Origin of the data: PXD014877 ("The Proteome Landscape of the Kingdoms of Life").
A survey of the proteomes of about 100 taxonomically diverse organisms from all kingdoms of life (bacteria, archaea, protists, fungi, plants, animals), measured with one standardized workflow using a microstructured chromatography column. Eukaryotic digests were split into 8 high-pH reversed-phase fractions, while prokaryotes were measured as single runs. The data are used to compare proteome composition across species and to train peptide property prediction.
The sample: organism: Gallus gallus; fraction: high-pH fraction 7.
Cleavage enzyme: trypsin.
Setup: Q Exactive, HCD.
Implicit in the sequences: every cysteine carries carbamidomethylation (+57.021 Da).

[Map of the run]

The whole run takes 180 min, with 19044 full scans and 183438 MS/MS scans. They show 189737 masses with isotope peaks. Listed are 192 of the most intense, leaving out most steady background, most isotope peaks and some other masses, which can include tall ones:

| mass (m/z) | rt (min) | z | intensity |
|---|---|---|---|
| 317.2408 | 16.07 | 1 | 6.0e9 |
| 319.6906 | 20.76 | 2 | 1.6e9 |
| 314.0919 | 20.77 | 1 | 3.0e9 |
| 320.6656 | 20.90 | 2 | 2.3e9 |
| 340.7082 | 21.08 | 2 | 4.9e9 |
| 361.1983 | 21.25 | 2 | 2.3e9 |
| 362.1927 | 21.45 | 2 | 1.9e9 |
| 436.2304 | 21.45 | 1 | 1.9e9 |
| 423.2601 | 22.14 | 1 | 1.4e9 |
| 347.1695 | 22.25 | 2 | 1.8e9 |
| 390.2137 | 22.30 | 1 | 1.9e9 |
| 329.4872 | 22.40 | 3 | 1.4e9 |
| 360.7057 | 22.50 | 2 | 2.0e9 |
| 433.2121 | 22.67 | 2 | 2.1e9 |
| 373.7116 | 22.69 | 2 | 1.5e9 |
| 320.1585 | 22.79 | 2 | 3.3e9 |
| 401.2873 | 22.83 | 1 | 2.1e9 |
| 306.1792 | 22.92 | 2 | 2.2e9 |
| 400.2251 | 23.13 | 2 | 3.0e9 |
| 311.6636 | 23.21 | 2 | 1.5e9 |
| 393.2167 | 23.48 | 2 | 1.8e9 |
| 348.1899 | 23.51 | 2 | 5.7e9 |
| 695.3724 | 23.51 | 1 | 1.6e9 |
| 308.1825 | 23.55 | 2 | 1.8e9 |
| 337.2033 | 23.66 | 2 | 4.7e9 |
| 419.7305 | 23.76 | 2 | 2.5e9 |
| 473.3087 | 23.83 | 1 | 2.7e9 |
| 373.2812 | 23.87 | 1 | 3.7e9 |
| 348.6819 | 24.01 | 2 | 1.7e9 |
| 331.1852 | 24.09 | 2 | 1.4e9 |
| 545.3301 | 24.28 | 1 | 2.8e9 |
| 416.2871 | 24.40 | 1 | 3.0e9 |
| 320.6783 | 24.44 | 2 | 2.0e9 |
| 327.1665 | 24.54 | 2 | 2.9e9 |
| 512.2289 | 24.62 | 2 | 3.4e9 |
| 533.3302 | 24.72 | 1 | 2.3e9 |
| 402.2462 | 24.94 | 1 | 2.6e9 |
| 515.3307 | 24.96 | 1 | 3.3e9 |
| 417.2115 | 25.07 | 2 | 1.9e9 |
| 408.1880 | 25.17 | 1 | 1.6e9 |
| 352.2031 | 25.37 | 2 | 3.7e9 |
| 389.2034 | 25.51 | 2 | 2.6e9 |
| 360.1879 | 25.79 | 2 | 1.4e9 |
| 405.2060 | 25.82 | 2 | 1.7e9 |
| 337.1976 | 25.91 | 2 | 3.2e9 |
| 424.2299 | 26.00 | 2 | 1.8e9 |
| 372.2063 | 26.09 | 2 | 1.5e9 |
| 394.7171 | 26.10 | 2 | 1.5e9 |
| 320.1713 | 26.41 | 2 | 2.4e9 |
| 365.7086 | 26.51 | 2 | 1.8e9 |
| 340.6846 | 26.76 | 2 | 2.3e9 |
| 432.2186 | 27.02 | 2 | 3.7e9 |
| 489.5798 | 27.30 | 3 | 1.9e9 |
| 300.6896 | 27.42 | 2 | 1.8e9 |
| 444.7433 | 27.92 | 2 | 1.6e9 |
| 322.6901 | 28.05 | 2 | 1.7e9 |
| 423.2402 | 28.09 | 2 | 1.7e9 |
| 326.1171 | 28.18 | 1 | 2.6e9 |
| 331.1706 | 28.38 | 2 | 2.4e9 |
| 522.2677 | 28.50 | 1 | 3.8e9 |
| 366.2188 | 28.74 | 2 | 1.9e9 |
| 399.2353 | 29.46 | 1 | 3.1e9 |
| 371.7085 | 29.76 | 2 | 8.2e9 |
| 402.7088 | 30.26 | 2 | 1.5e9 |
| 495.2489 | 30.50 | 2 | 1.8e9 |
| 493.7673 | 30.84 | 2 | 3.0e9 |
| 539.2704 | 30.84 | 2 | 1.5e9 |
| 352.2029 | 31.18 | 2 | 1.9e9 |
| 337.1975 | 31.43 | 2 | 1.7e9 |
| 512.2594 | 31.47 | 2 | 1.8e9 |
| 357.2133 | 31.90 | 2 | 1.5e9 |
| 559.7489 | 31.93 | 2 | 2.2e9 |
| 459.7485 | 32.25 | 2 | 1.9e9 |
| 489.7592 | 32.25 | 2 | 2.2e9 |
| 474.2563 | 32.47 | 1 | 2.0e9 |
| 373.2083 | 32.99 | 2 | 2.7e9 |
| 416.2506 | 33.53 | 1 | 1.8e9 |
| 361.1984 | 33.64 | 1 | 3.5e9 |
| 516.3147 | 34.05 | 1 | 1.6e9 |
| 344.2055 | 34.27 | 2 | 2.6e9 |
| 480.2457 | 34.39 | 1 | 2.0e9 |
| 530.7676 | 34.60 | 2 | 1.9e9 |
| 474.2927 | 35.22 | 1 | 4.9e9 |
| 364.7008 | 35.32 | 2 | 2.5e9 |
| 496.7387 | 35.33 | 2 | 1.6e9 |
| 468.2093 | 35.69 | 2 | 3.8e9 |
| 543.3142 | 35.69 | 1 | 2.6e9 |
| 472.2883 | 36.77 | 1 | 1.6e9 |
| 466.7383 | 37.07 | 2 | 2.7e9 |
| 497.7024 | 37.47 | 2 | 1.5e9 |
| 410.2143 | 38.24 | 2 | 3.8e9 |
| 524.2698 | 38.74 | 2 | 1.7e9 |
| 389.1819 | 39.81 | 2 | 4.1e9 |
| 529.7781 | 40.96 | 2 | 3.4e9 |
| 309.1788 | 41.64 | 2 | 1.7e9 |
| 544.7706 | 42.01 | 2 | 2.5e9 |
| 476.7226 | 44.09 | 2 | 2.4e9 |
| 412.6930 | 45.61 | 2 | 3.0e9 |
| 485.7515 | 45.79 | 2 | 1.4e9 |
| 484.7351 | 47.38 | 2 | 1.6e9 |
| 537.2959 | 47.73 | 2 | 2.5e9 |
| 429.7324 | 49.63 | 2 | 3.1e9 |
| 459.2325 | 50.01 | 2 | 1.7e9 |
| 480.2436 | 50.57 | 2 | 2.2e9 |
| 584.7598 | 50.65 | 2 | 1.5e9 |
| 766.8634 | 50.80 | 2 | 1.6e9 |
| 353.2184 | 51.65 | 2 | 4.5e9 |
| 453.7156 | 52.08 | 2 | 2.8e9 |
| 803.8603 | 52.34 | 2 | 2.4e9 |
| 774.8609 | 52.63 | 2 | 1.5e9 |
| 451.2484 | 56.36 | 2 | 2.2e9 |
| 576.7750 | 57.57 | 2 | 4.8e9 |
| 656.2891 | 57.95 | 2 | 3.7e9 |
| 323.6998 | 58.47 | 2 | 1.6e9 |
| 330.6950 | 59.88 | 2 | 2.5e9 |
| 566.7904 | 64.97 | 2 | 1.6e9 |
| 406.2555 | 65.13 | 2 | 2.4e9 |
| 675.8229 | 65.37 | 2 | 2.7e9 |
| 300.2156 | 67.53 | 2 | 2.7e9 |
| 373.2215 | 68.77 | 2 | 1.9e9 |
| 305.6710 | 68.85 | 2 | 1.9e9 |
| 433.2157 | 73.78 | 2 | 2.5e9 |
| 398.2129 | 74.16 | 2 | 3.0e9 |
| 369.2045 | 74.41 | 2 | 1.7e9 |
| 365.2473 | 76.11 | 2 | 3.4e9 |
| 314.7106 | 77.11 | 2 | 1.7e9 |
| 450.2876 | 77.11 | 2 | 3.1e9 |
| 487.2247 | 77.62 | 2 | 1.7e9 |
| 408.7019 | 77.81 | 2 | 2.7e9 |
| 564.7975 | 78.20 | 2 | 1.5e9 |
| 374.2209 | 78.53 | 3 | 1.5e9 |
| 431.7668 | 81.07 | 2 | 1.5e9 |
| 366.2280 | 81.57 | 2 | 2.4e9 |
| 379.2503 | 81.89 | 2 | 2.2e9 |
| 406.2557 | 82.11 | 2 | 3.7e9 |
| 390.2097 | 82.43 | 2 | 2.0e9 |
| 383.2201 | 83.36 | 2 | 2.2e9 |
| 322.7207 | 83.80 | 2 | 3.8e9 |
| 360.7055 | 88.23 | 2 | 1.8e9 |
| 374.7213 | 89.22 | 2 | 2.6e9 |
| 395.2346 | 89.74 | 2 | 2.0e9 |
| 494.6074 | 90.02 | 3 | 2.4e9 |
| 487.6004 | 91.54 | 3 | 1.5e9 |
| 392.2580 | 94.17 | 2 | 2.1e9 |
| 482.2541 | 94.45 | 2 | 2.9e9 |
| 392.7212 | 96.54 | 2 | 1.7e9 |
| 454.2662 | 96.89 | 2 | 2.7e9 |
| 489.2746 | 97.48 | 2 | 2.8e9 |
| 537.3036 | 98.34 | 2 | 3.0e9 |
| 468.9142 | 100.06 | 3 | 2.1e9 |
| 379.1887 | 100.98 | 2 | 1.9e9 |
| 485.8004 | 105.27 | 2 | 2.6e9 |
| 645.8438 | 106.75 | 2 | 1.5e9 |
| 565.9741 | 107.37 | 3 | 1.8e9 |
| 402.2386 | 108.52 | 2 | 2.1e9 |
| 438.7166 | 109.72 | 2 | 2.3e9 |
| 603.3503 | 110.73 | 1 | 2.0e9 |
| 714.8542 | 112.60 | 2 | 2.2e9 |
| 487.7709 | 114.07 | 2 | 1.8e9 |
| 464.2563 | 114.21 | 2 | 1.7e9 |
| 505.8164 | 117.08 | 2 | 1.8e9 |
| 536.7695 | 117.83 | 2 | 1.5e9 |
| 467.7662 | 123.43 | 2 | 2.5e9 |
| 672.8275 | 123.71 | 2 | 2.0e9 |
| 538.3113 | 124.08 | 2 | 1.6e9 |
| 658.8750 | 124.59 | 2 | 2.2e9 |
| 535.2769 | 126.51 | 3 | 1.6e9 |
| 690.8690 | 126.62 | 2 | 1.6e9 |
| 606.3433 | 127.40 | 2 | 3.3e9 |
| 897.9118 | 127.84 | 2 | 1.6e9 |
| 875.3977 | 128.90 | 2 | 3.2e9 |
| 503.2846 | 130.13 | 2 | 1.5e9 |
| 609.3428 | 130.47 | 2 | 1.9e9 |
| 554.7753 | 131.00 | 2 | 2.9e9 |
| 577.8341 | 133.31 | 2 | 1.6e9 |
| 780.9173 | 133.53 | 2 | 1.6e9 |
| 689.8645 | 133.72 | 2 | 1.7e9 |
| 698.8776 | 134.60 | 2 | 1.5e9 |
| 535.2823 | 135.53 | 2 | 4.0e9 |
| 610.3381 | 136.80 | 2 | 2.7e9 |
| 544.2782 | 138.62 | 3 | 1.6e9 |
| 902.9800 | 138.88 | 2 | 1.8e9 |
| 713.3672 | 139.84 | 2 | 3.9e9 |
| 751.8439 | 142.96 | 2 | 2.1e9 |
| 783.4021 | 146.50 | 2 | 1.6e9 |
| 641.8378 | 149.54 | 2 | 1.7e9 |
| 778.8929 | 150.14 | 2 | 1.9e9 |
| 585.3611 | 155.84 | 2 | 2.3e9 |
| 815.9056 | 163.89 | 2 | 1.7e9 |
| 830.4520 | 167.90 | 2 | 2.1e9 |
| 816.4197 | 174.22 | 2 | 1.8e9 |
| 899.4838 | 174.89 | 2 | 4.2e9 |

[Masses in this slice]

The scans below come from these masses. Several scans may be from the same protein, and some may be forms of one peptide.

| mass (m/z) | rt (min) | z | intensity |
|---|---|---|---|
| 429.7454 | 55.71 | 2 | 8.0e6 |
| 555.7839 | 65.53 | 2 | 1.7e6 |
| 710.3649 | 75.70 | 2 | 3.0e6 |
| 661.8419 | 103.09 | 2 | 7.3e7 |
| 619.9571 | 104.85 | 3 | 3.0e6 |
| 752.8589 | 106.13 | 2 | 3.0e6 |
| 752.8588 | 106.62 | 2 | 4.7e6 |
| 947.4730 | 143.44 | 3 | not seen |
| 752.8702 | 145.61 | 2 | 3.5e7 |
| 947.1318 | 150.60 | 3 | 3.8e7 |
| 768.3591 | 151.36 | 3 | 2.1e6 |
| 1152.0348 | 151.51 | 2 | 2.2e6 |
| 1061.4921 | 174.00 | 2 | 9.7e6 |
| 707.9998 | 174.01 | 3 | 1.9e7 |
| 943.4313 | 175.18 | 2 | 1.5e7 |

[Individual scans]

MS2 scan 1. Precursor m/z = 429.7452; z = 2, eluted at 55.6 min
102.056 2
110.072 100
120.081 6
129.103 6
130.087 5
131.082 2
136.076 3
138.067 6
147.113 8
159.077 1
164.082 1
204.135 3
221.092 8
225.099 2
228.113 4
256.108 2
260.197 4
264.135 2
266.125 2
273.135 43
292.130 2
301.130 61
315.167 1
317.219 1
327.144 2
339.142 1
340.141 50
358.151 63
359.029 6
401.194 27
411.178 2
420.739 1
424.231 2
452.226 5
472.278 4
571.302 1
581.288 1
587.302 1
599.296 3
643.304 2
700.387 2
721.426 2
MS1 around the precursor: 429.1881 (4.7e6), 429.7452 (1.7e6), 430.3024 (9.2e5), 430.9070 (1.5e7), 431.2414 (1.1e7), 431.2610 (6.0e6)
Identified fragments: [(110.072, "imm H"), (120.081, "imm F"), (129.103, "y1-H2O"), (130.087, "y1-NH3"), (147.113, "y1"), (225.099, "b2"), (260.197, "y2"), (315.167, "int. SIN"), (420.739, "precursor-H2O++"), (424.231, "a4"), (452.226, "b4"), (571.302, "a5"), (581.288, "b5-H2O"), (599.296, "b5"), (721.426, "y6")]
Best candidate: HSINFLK
Match confidence: 25%
Lower-ranked matches: HSLNFLK 25%; HKDAFLK 15%
Source protein: PH domain-containing protein (VitviT2T_002349, A0ABY9BI84, Vitis vinifera), if the peptide is right

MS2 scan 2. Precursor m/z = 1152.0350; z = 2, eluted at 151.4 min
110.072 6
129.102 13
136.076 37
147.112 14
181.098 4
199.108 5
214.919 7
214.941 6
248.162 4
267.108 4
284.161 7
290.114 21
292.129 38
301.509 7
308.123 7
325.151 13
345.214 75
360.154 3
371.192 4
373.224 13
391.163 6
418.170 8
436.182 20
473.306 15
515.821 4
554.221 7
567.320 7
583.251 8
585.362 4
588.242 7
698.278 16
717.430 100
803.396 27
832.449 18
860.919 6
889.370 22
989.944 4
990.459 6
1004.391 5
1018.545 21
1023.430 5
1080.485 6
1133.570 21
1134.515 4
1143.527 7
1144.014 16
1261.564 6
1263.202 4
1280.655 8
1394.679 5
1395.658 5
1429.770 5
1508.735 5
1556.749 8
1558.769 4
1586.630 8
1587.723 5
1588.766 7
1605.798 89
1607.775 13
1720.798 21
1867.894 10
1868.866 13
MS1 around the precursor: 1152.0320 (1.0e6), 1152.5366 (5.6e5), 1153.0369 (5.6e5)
Identified fragments: [(129.102, "y1-H2O"), (136.076, "imm Y"), (147.112, "y1"), (181.098, "int. PT-H2O"), (199.108, "int. PT"), (248.162, "y2"), (290.114, "b3-H2O"), (292.129, "int. YQ"), (308.123, "b3"), (345.214, "y3"), (360.154, "int. FDP"), (373.224, "int. PFK"), (391.163, "int. QFD"), (418.170, "b4-H2O"), (436.182, "b4"), (473.306, "y4"), (554.221, "int. YQFD"), (583.251, "b5"), (588.242, "int. PNNFD"), (698.278, "b6"), (717.430, "y6"), (803.396, "y14++"), (832.449, "y7"), (860.919, "y15++"), (989.944, "y17-NH3++"), (1018.545, "y9"), (1023.430, "b9"), (1133.570, "y10"), (1143.527, "precursor-NH3++"), (1280.655, "y11"), (1394.679, "y12"), (1508.735, "y13"), (1586.630, "b14"), (1588.766, "y14-NH3"), (1605.798, "y14"), (1720.798, "y15"), (1867.894, "y16")]
Best candidate: GSYQFDPNNFDSVDPFKPTK
Match confidence: 99%
Lower-ranked matches: nothing close
Source protein: Transforming acidic coiled-coil-containing protein C-terminal domain-containing protein (A0A8V0Z0N0)

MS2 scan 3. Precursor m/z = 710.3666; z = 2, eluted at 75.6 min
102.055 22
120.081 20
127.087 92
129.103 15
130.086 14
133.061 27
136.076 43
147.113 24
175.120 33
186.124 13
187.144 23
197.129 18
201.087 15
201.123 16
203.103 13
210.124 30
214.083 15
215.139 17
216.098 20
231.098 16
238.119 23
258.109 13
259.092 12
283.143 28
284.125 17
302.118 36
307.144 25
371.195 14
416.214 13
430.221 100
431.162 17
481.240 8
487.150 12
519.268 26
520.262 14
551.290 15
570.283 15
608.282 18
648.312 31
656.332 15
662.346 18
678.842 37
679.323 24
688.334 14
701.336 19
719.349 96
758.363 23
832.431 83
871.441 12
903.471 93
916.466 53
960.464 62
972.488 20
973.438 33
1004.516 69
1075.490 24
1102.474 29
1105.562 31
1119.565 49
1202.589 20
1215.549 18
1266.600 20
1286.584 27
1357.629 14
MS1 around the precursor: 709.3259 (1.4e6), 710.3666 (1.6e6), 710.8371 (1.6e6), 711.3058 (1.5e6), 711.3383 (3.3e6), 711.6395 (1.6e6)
Identified fragments: [(102.055, "imm E"), (175.120, "y1"), (201.123, "b2"), (416.214, "b4"), (430.221, "y3-H2O"), (519.268, "y4"), (570.283, "b6-H2O"), (648.312, "y5"), (701.336, "y6-H2O"), (719.349, "y6"), (832.431, "y7"), (903.471, "y8"), (972.488, "b10"), (1004.516, "y9"), (1105.562, "y10"), (1202.589, "y11-NH3")]
Best candidate: LSNTTAIAEAWSR
Match confidence: 99%
Lower-ranked matches: nothing close
Source protein: Tubulin alpha-2 chain (tba-2, P34690, Caenorhabditis elegans)

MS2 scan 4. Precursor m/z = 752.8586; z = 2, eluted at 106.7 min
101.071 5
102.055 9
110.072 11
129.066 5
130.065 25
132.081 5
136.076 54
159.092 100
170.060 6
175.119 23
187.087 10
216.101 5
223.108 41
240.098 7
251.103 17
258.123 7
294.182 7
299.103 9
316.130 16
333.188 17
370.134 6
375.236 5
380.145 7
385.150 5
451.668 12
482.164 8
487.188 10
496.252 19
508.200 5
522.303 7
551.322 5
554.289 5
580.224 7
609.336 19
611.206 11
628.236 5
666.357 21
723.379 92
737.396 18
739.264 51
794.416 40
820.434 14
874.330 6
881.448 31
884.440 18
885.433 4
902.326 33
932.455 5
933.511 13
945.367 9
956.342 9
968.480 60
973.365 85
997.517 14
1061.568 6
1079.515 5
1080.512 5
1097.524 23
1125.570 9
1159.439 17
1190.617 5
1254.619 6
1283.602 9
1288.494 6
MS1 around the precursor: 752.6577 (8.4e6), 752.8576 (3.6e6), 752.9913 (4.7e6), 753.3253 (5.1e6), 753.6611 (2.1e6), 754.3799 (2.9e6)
Identified fragments: [(101.071, "imm Q"), (102.055, "imm E"), (136.076, "imm Y"), (175.119, "y1"), (223.108, "a2"), (251.103, "b2"), (333.188, "y3"), (380.145, "b3"), (496.252, "y4"), (508.200, "b4"), (554.289, "y9-H2O++"), (609.336, "y5"), (737.396, "y6"), (820.434, "y7-CH4SO"), (884.440, "y7"), (933.511, "y8-CH4SO"), (997.517, "y8"), (1061.568, "y9-CH4SO"), (1125.570, "y9"), (1190.617, "y10-CH4SO"), (1254.619, "y10")]
Best candidate: SYEQLM[Oxidation]QLYSAR
Match confidence: 99%
Lower-ranked matches: nothing close
Source protein: Small ribosomal subunit protein uS19 (RPS15, P62846)

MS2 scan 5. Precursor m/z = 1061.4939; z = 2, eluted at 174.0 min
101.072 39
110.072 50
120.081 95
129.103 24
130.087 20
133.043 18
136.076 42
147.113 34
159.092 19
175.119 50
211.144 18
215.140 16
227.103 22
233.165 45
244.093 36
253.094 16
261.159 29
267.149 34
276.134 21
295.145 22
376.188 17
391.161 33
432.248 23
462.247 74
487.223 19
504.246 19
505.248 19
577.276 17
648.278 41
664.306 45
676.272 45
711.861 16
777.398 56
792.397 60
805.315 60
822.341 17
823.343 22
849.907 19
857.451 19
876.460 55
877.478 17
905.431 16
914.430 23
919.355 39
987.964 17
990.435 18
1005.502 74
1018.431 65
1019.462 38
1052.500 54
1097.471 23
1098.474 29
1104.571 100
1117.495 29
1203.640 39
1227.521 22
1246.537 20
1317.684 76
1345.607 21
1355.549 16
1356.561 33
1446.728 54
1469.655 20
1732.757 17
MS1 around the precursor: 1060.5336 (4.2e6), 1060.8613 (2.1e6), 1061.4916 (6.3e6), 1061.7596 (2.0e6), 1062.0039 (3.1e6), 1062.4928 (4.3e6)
Identified fragments: [(110.072, "imm H"), (120.081, "imm F"), (159.092, "imm W"), (175.119, "y1"), (244.093, "int. EN"), (253.094, "int. DH"), (267.149, "a2"), (295.145, "b2"), (462.247, "y3"), (577.276, "y4"), (648.278, "a5"), (664.306, "y5"), (676.272, "b5"), (777.398, "y6"), (792.397, "y13++"), (805.315, "b6"), (849.907, "y14++"), (876.460, "y7"), (905.431, "y15-H2O++"), (914.430, "y15++"), (919.355, "b7"), (987.964, "y16++"), (990.435, "a8"), (1005.502, "y8"), (1018.431, "b8"), (1052.500, "precursor-H2O++"), (1104.571, "y9"), (1117.495, "b9"), (1203.640, "y10"), (1246.537, "b10"), (1317.684, "y11"), (1345.607, "b11"), (1446.728, "y12")]
Best candidate: FFEDHENVVEVLSDWTR
Match confidence: 99%
Lower-ranked matches: nothing close
Source protein: Amyloid beta A4 precursor protein-binding family B member 1-interacting protein (APBB1IP, Q5ZL23)

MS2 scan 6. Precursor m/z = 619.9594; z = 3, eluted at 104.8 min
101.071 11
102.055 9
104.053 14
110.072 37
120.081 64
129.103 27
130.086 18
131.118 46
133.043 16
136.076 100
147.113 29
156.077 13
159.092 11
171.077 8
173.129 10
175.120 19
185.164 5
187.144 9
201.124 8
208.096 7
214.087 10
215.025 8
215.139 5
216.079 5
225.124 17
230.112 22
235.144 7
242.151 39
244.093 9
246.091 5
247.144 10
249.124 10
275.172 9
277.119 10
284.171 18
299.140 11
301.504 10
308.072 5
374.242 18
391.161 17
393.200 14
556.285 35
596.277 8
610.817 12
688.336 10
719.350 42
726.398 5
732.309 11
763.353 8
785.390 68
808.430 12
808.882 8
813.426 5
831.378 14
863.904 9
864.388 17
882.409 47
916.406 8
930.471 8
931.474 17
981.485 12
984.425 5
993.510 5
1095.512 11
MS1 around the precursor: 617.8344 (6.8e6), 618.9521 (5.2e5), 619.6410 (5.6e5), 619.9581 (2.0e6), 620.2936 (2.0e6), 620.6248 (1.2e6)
Identified fragments: [(101.071, "imm Q"), (102.055, "imm E"), (104.053, "imm M"), (110.072, "imm H"), (120.081, "imm F"), (129.103, "y1-H2O"), (130.086, "y1-NH3"), (136.076, "imm Y"), (147.113, "y1"), (225.124, "b2-NH3"), (242.151, "b2"), (244.093, "int. EN"), (246.091, "int. NM"), (249.124, "int. FE-CO"), (277.119, "int. FE"), (284.171, "y2"), (391.161, "int. FEN"), (556.285, "y5"), (719.350, "y6"), (763.353, "b6"), (864.388, "y7-H2O"), (882.409, "y7"), (981.485, "y8"), (1095.512, "y9")]
Best candidate: IQFENMNVYYGSQHK
Match confidence: 99%
Lower-ranked matches: nothing close
Source protein: Amyloid beta A4 precursor protein-binding family B member 1-interacting protein (APBB1IP, Q5ZL23)

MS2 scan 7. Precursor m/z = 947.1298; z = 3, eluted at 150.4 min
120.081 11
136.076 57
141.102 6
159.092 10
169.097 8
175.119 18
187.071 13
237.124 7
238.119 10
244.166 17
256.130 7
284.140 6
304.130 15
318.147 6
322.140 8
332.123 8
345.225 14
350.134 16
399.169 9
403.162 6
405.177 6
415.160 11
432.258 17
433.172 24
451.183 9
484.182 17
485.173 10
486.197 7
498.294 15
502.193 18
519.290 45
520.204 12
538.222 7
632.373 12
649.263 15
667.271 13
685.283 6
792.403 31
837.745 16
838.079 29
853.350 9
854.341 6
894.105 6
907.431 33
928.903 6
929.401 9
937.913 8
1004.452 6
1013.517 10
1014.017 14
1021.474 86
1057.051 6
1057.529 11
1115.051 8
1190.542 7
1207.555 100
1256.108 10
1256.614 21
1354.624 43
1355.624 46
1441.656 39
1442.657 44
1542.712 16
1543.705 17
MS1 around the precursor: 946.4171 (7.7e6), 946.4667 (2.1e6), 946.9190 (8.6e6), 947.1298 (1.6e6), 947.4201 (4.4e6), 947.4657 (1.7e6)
Identified fragments: [(120.081, "imm F"), (159.092, "imm W"), (238.119, "b3-H2O"), (244.166, "y2"), (256.130, "b3"), (1013.517, "y20++"), (1014.017, "y20++ iso1"), (1057.051, "y21++"), (1190.542, "b12-H2O"), (1256.108, "y24++"), (1256.614, "y24++ iso1"), (1442.657, "b14")]
Best candidate: ASPAPWDSPELGSFGSSSSLQHSPALPK at M+2
Match confidence: 45%
Lower-ranked matches: ASPAPWDSPELGSFGSSSSLQ[Deamidated]HSPALPK at M+1 15%
A deamidated peptide is hard to tell from a heavier isotope of the unmodified one.
Source protein: Transforming acidic coiled-coil-containing protein C-terminal domain-containing protein (A0A8V0Z0N0), if the peptide is right

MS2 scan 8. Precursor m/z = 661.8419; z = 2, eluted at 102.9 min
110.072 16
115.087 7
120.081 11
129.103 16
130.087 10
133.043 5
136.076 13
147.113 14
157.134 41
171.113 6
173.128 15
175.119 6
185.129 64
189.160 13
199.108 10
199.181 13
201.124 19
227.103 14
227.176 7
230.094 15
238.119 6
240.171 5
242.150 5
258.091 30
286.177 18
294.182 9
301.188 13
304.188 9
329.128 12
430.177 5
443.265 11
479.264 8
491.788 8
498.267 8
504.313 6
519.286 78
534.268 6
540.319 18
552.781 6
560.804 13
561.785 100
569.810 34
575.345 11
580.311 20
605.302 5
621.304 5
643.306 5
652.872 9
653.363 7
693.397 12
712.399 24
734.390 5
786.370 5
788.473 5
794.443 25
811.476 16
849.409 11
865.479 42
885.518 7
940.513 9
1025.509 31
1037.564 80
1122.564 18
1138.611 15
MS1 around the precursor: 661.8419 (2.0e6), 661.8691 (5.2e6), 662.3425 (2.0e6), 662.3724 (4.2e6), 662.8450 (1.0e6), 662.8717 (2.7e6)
Identified fragments: [(120.081, "imm F"), (129.103, "y1-H2O"), (130.087, "y1-NH3"), (133.043, "imm C(cam)"), (147.113, "y1"), (173.128, "a2"), (201.124, "b2"), (286.177, "int. ATI"), (294.182, "y2"), (329.128, "int. PCA"), (430.177, "int. PCAT"), (479.264, "y4"), (552.781, "y10-H2O++"), (561.785, "y10++"), (580.311, "y5"), (605.302, "y11++"), (693.397, "y6"), (794.443, "y7"), (865.479, "y8"), (1025.509, "y9"), (1122.564, "y10")]
Best candidate: LSPCATITGQFK
Match confidence: 99%
Lower-ranked matches: nothing close
Source protein: Amyloid beta A4 precursor protein-binding family B member 1-interacting protein (APBB1IP, Q5ZL23)

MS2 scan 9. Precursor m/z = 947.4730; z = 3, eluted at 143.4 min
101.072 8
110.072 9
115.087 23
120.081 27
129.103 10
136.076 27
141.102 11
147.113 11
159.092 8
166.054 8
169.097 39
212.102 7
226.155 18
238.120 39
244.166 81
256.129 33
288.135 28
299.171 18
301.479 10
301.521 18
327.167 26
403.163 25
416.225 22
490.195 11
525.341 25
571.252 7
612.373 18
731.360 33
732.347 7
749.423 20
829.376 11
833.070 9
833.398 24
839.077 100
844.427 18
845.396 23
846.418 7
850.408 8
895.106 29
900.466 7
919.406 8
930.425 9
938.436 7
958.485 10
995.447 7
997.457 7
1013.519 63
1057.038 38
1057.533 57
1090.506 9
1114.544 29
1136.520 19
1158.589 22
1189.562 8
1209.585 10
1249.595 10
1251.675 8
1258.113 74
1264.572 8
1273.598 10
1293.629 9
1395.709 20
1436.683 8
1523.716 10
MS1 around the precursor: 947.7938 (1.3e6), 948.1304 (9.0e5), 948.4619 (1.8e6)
Identified fragments: [(101.072, "imm Q"), (110.072, "imm H"), (120.081, "imm F"), (129.103, "y1-H2O"), (147.113, "y1"), (159.092, "imm W"), (226.155, "y2-H2O"), (238.120, "b3-H2O"), (244.166, "y2"), (256.129, "b3"), (299.171, "a4"), (327.167, "b4"), (525.341, "y5"), (612.373, "y6"), (749.423, "y7"), (900.466, "y18++"), (1013.519, "y20++"), (1057.038, "y21++"), (1057.533, "y21++ iso1"), (1114.544, "y22++"), (1251.675, "y12"), (1395.709, "y14")]
Best candidate: ASPAPWDSPELGSFGSSSSLQHSPALPK at M+3
Match confidence: 90%
Lower-ranked matches: nothing close
Source protein: Transforming acidic coiled-coil-containing protein C-terminal domain-containing protein (A0A8V0Z0N0)

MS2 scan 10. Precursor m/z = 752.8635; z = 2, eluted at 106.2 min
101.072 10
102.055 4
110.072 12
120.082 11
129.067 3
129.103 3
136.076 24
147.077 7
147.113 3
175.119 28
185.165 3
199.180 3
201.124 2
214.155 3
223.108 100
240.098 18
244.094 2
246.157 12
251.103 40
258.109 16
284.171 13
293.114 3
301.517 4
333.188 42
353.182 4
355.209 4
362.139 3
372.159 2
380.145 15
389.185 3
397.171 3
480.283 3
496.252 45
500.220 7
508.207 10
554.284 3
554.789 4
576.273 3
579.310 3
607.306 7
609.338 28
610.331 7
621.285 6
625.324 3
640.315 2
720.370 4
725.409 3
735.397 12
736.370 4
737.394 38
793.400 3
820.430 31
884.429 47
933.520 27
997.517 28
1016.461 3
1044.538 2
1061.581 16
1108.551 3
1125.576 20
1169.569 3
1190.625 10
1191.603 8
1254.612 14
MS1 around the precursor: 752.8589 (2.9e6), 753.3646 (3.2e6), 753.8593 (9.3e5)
The same precursor as scan 4. Shared peaks include scan 4's y3, y4, y5, y6, y7, y8, y9 and y10.
Identified fragments: [(101.072, "imm Q"), (102.055, "imm E"), (136.076, "imm Y"), (175.119, "y1"), (223.108, "a2"), (240.098, "int. EQ-H2O"), (246.157, "y2"), (251.103, "b2"), (258.109, "int. EQ"), (293.114, "int. YE"), (333.188, "y3"), (362.139, "b3-H2O"), (380.145, "b3"), (389.185, "int. QLM[Oxidation]"), (496.252, "y4"), (508.207, "b4"), (554.284, "y9-H2O++"), (609.338, "y5"), (621.285, "b5"), (720.370, "y6-NH3"), (737.394, "y6"), (820.430, "y7-CH4SO"), (884.429, "y7"), (933.520, "y8-CH4SO"), (997.517, "y8"), (1061.581, "y9-CH4SO"), (1108.551, "y9-NH3"), (1125.576, "y9"), (1190.625, "y10-CH4SO"), (1254.612, "y10")]
Best candidate: SYEQLM[Oxidation]QLYSAR
Match confidence: 90%
Lower-ranked matches: nothing close
Source protein: Small ribosomal subunit protein uS19 (RPS15, P62846)

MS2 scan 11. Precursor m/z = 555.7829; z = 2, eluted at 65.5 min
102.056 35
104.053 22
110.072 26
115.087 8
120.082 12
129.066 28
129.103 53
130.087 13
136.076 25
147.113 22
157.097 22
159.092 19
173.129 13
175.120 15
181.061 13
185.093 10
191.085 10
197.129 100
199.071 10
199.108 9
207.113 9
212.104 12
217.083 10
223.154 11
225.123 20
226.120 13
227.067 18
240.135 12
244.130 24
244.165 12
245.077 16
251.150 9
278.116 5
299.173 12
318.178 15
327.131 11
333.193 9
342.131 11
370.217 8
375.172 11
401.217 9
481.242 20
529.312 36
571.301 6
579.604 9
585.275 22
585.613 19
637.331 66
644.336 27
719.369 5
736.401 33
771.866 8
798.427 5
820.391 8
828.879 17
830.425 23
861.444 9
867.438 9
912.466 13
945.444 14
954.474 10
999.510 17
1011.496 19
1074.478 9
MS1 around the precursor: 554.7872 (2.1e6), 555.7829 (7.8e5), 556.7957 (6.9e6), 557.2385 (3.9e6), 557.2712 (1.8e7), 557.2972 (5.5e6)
Identified fragments: [(104.053, "imm M"), (129.103, "a2"), (130.087, "y1-NH3"), (136.076, "imm Y"), (147.113, "y1"), (157.097, "b2"), (226.120, "b3-H2O"), (244.130, "b3"), (318.178, "y3"), (375.172, "b4"), (481.242, "y4"), (637.331, "y6"), (719.369, "y7-NH3"), (736.401, "y7"), (867.438, "y8"), (954.474, "y9"), (1011.496, "y10")]
Best candidate: VGSMVGVYNGK
Match confidence: 99%
Lower-ranked matches: nothing close
Source protein: Small ribosomal subunit protein uS19 (RPS15, P62846)

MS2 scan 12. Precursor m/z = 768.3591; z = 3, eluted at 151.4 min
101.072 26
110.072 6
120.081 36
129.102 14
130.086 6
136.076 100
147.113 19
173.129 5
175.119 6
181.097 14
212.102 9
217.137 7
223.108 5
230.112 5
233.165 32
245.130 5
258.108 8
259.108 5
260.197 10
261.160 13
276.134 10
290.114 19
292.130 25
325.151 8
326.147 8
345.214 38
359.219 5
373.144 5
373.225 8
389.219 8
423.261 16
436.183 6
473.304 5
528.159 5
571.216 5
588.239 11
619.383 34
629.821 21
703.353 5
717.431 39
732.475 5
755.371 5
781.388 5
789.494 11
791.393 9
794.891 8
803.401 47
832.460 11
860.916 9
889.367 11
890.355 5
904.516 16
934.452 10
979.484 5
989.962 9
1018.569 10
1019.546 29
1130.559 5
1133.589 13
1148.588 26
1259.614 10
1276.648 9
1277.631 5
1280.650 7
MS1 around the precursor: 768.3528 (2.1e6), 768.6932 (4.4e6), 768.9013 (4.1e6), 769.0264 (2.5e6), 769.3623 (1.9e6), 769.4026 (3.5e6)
The same neutral mass as scan 2, at another charge and at about the same time. The peaks in common include that scan's y3, y4, y6, y7, y10, y11, y14++ and y15++.
Identified fragments: [(101.072, "imm Q"), (120.081, "imm F"), (129.102, "y1-H2O"), (130.086, "y1-NH3"), (136.076, "imm Y"), (147.113, "y1"), (212.102, "int. PN"), (245.130, "int. PF"), (276.134, "int. QF"), (290.114, "b3-H2O"), (292.130, "int. YQ"), (326.147, "int. PNN"), (345.214, "y3"), (359.219, "y6++"), (373.225, "int. PFK"), (436.183, "b4"), (473.304, "y4"), (588.239, "int. PNNFD"), (717.431, "y6"), (794.891, "y14-NH3++"), (803.401, "y14++"), (832.460, "y7"), (860.916, "y15++"), (934.452, "y16++"), (989.962, "y17-NH3++"), (1018.569, "y9"), (1133.589, "y10"), (1280.650, "y11")]
Best candidate: GSYQFDPNNFDSVDPFKPTK
Match confidence: 99%
Lower-ranked matches: nothing close
Source protein: Transforming acidic coiled-coil-containing protein C-terminal domain-containing protein (A0A8V0Z0N0)

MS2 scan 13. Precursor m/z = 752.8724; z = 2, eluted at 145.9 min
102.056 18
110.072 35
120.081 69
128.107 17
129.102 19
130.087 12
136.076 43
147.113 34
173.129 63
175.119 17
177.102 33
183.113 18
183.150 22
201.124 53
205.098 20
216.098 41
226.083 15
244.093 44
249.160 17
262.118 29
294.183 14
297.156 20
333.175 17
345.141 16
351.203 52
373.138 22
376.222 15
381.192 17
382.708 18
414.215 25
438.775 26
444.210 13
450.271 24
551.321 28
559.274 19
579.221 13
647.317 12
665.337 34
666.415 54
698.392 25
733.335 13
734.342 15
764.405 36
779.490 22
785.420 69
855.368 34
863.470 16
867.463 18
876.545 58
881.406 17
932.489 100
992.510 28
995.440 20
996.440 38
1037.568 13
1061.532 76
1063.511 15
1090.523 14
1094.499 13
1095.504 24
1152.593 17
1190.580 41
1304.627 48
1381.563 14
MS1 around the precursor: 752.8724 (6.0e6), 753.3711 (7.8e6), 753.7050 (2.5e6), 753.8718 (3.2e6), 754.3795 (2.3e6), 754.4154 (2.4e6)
Identified fragments: [(102.056, "imm E"), (120.081, "imm F"), (129.102, "y1-H2O"), (130.087, "y1-NH3"), (147.113, "y1"), (173.129, "a2"), (183.113, "b2-H2O"), (201.124, "b2"), (216.098, "int. TN"), (226.083, "int. NE-H2O"), (244.093, "int. NE"), (294.183, "y2"), (297.156, "b3-H2O"), (345.141, "int. TNE"), (351.203, "y3"), (373.138, "int. NEE"), (444.210, "b4"), (450.271, "y4"), (551.321, "y5"), (698.392, "y6"), (785.420, "y7"), (932.489, "y8"), (1061.532, "y9"), (1190.580, "y10"), (1304.627, "y11")]
Best candidate: VTNEEFSFTVGFK
Match confidence: 99%
Lower-ranked matches: nothing close
Source protein: Amyloid beta A4 precursor protein-binding family B member 1-interacting protein (APBB1IP, Q5ZL23)
Probably mixed in: GFGFVDFSSPEDAK, 2+, precursor 751.84. Ions: b2 205.098, b3 262.118, y3 333.175, y5 559.274, y7 733.335, y9 995.440, y10 1094.499

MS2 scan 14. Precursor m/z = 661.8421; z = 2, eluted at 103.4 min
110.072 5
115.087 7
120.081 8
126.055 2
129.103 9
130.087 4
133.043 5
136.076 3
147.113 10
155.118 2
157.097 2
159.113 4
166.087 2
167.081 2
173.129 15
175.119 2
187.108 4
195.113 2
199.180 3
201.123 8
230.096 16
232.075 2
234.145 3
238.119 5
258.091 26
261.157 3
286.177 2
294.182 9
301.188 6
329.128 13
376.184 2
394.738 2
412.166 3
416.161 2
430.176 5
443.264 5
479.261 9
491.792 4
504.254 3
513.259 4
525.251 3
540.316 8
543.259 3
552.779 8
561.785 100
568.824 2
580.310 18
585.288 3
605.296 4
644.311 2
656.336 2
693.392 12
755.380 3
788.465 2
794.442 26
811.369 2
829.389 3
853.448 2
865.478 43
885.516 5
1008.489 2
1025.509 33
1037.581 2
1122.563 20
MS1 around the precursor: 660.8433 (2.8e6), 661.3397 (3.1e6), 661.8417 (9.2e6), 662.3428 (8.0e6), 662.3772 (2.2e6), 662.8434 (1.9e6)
The same precursor as scan 8. The peaks in common include scan 8's y5, y6, y7, y8, y9, y10, y10++ and y11++.
Identified fragments: [(120.081, "imm F"), (129.103, "y1-H2O"), (130.087, "y1-NH3"), (133.043, "imm C(cam)"), (147.113, "y1"), (173.129, "a2"), (201.123, "b2"), (230.096, "int. PC-CO"), (232.075, "int. CA"), (258.091, "int. PC"), (294.182, "y2"), (329.128, "int. PCA"), (416.161, "int. SPCA"), (430.176, "int. PCAT"), (479.261, "y4"), (504.254, "y9-H2O++"), (513.259, "y9++"), (543.259, "int. PCATI"), (552.779, "y10-H2O++"), (561.785, "y10++"), (580.310, "y5"), (605.296, "y11++"), (644.311, "int. PCATIT"), (693.392, "y6"), (794.442, "y7"), (865.478, "y8"), (1008.489, "y9-NH3"), (1025.509, "y9"), (1122.563, "y10")]
Best candidate: LSPCATITGQFK
Match confidence: 99%
Lower-ranked matches: nothing close
Source protein: Amyloid beta A4 precursor protein-binding family B member 1-interacting protein (APBB1IP, Q5ZL23)
Probably mixed in: SVVALHNLIDNK, 2+, precursor 661.87. Ions: b2 187.108, y2 261.157, b3 286.177, y3 376.184, y7 853.448, y9 1037.581

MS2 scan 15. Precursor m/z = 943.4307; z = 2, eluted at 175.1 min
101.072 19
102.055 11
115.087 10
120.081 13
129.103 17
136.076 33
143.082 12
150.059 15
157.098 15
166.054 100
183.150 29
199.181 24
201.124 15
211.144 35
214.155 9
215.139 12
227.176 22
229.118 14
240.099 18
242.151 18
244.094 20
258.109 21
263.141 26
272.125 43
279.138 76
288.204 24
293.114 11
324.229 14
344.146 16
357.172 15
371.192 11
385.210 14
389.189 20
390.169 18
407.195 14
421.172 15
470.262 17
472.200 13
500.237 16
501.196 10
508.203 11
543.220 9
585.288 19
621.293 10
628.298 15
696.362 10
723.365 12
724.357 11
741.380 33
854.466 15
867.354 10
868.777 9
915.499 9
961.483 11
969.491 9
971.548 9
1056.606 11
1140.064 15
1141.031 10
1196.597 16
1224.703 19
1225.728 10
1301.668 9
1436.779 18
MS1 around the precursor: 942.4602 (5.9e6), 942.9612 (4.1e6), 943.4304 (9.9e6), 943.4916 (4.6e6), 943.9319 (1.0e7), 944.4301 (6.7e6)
Identified fragments: [(101.072, "imm Q"), (102.055, "imm E"), (129.103, "a2"), (136.076, "imm Y"), (157.098, "b2"), (166.054, "y1"), (215.139, "y2-CH4SO"), (272.125, "b3"), (279.138, "y2"), (344.146, "int. DLD"), (371.192, "int. EQL"), (385.210, "b4"), (389.189, "y3-H2O"), (390.169, "y3-NH3"), (407.195, "y3"), (421.172, "int. YEQ"), (470.262, "int. LDQL"), (500.237, "b5"), (508.203, "int. SYEQ"), (628.298, "b6"), (723.365, "b7-H2O"), (724.357, "b7-NH3"), (741.380, "b7"), (854.466, "b8"), (969.491, "b9")]
Best candidate: GVDLDQLLDMSYEQLM[Oxidation]
Match confidence: 99%
Lower-ranked matches: nothing close
Source protein: Small ribosomal subunit protein uS19 (RPS15, P62846)

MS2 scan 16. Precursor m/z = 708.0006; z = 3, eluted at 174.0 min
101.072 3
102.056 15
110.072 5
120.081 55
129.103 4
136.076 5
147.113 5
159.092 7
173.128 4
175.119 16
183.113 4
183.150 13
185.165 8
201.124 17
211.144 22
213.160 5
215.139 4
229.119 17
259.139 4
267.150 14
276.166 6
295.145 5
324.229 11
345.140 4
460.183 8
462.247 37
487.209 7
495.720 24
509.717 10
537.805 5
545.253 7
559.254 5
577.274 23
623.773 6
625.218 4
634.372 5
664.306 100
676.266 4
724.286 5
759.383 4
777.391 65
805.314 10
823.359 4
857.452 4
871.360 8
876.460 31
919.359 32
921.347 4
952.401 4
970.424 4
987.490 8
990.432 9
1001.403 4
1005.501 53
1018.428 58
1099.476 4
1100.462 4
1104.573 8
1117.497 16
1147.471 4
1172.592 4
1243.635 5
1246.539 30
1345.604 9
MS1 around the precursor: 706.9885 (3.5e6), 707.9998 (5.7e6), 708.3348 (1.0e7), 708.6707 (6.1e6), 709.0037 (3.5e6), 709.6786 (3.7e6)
The same neutral mass as scan 5, at another charge and at about the same time. Recurring here: that scan's y1, y3, y4, y5, y6, y7, y8 and y9.
Identified fragments: [(102.056, "imm E"), (110.072, "imm H"), (120.081, "imm F"), (159.092, "imm W"), (173.128, "int. LS-CO"), (175.119, "y1"), (183.113, "int. LS-H2O"), (185.165, "int. VL-CO"), (201.124, "int. LS"), (213.160, "int. VL"), (229.119, "int. VE"), (259.139, "y2-NH3"), (267.150, "a2"), (276.166, "y2"), (295.145, "b2"), (460.183, "b7++"), (462.247, "y3"), (509.717, "b8++"), (559.254, "b9++"), (577.274, "y4"), (623.773, "b10++"), (664.306, "y5"), (759.383, "y6-H2O"), (777.391, "y6"), (805.314, "b6"), (876.460, "y7"), (919.359, "b7"), (987.490, "y8-H2O"), (990.432, "a8"), (1001.403, "b8-NH3"), (1005.501, "y8"), (1018.428, "b8"), (1099.476, "b9-H2O"), (1100.462, "b9-NH3"), (1104.573, "y9"), (1117.497, "b9"), (1246.539, "b10"), (1345.604, "b11")]
Best candidate: FFEDHENVVEVLSDWTR
Match confidence: 99%
Lower-ranked matches: nothing close
Source protein: Amyloid beta A4 precursor protein-binding family B member 1-interacting protein (APBB1IP, Q5ZL23)

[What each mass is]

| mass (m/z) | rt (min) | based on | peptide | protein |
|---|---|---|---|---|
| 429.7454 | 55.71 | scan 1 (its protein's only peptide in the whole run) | HSINFLK (only a guess) | PH domain-containing protein (A0ABY9BI84), if the peptide is right (rests on one peptide) |
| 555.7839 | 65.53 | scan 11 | VGSMVGVYNGK | RPS15 |
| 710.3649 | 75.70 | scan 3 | LSNTTAIAEAWSR | tba-2 |
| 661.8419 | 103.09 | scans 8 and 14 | LSPCATITGQFK | APBB1IP |
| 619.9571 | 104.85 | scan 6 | IQFENMNVYYGSQHK | APBB1IP |
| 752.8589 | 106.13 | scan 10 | SYEQLM[Oxidation]QLYSAR | RPS15 |
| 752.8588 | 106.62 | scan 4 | SYEQLM[Oxidation]QLYSAR | RPS15 |
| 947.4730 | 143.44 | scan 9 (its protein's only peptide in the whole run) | ASPAPWDSPELGSFGSSSSLQHSPALPK at M+3 | Transforming acidic coiled-coil-containing protein C-terminal domain-containing protein (A0A8V0Z0N0) (rests on one peptide) |
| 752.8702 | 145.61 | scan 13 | VTNEEFSFTVGFK | APBB1IP |
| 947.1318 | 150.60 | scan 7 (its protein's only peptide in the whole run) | ASPAPWDSPELGSFGSSSSLQHSPALPK at M+2 (only a guess) | Transforming acidic coiled-coil-containing protein C-terminal domain-containing protein (A0A8V0Z0N0), if the peptide is right (rests on one peptide) |
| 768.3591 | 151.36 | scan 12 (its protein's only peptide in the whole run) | GSYQFDPNNFDSVDPFKPTK | Transforming acidic coiled-coil-containing protein C-terminal domain-containing protein (A0A8V0Z0N0) (rests on one peptide) |
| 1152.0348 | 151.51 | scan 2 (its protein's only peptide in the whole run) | GSYQFDPNNFDSVDPFKPTK | Transforming acidic coiled-coil-containing protein C-terminal domain-containing protein (A0A8V0Z0N0) (rests on one peptide) |
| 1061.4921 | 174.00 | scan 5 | FFEDHENVVEVLSDWTR | APBB1IP |
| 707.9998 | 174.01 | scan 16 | FFEDHENVVEVLSDWTR | APBB1IP |
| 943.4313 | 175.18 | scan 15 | GVDLDQLLDMSYEQLM[Oxidation] | RPS15 |

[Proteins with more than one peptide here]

- Scans 2, 9 and 12: 2 peptides of Transforming acidic coiled-coil-containing protein C-terminal domain-containing protein (A0A8V0Z0N0). These scans cover residues 230-277 of its 323 residues. Scan 7 may belong here too.
- Scans 4, 10, 11 and 15: 3 peptides of Small ribosomal subunit protein uS19 (RPS15, P62846). These scans cover residues 19-40 and 90-100 of its 145 residues.
- Scans 5, 6, 8, 13, 14 and 16: 4 peptides of Amyloid beta A4 precursor protein-binding family B member 1-interacting protein (APBB1IP, Q5ZL23). These scans cover residues 38-50, 111-122, 232-248 and 352-366 of its 485 residues.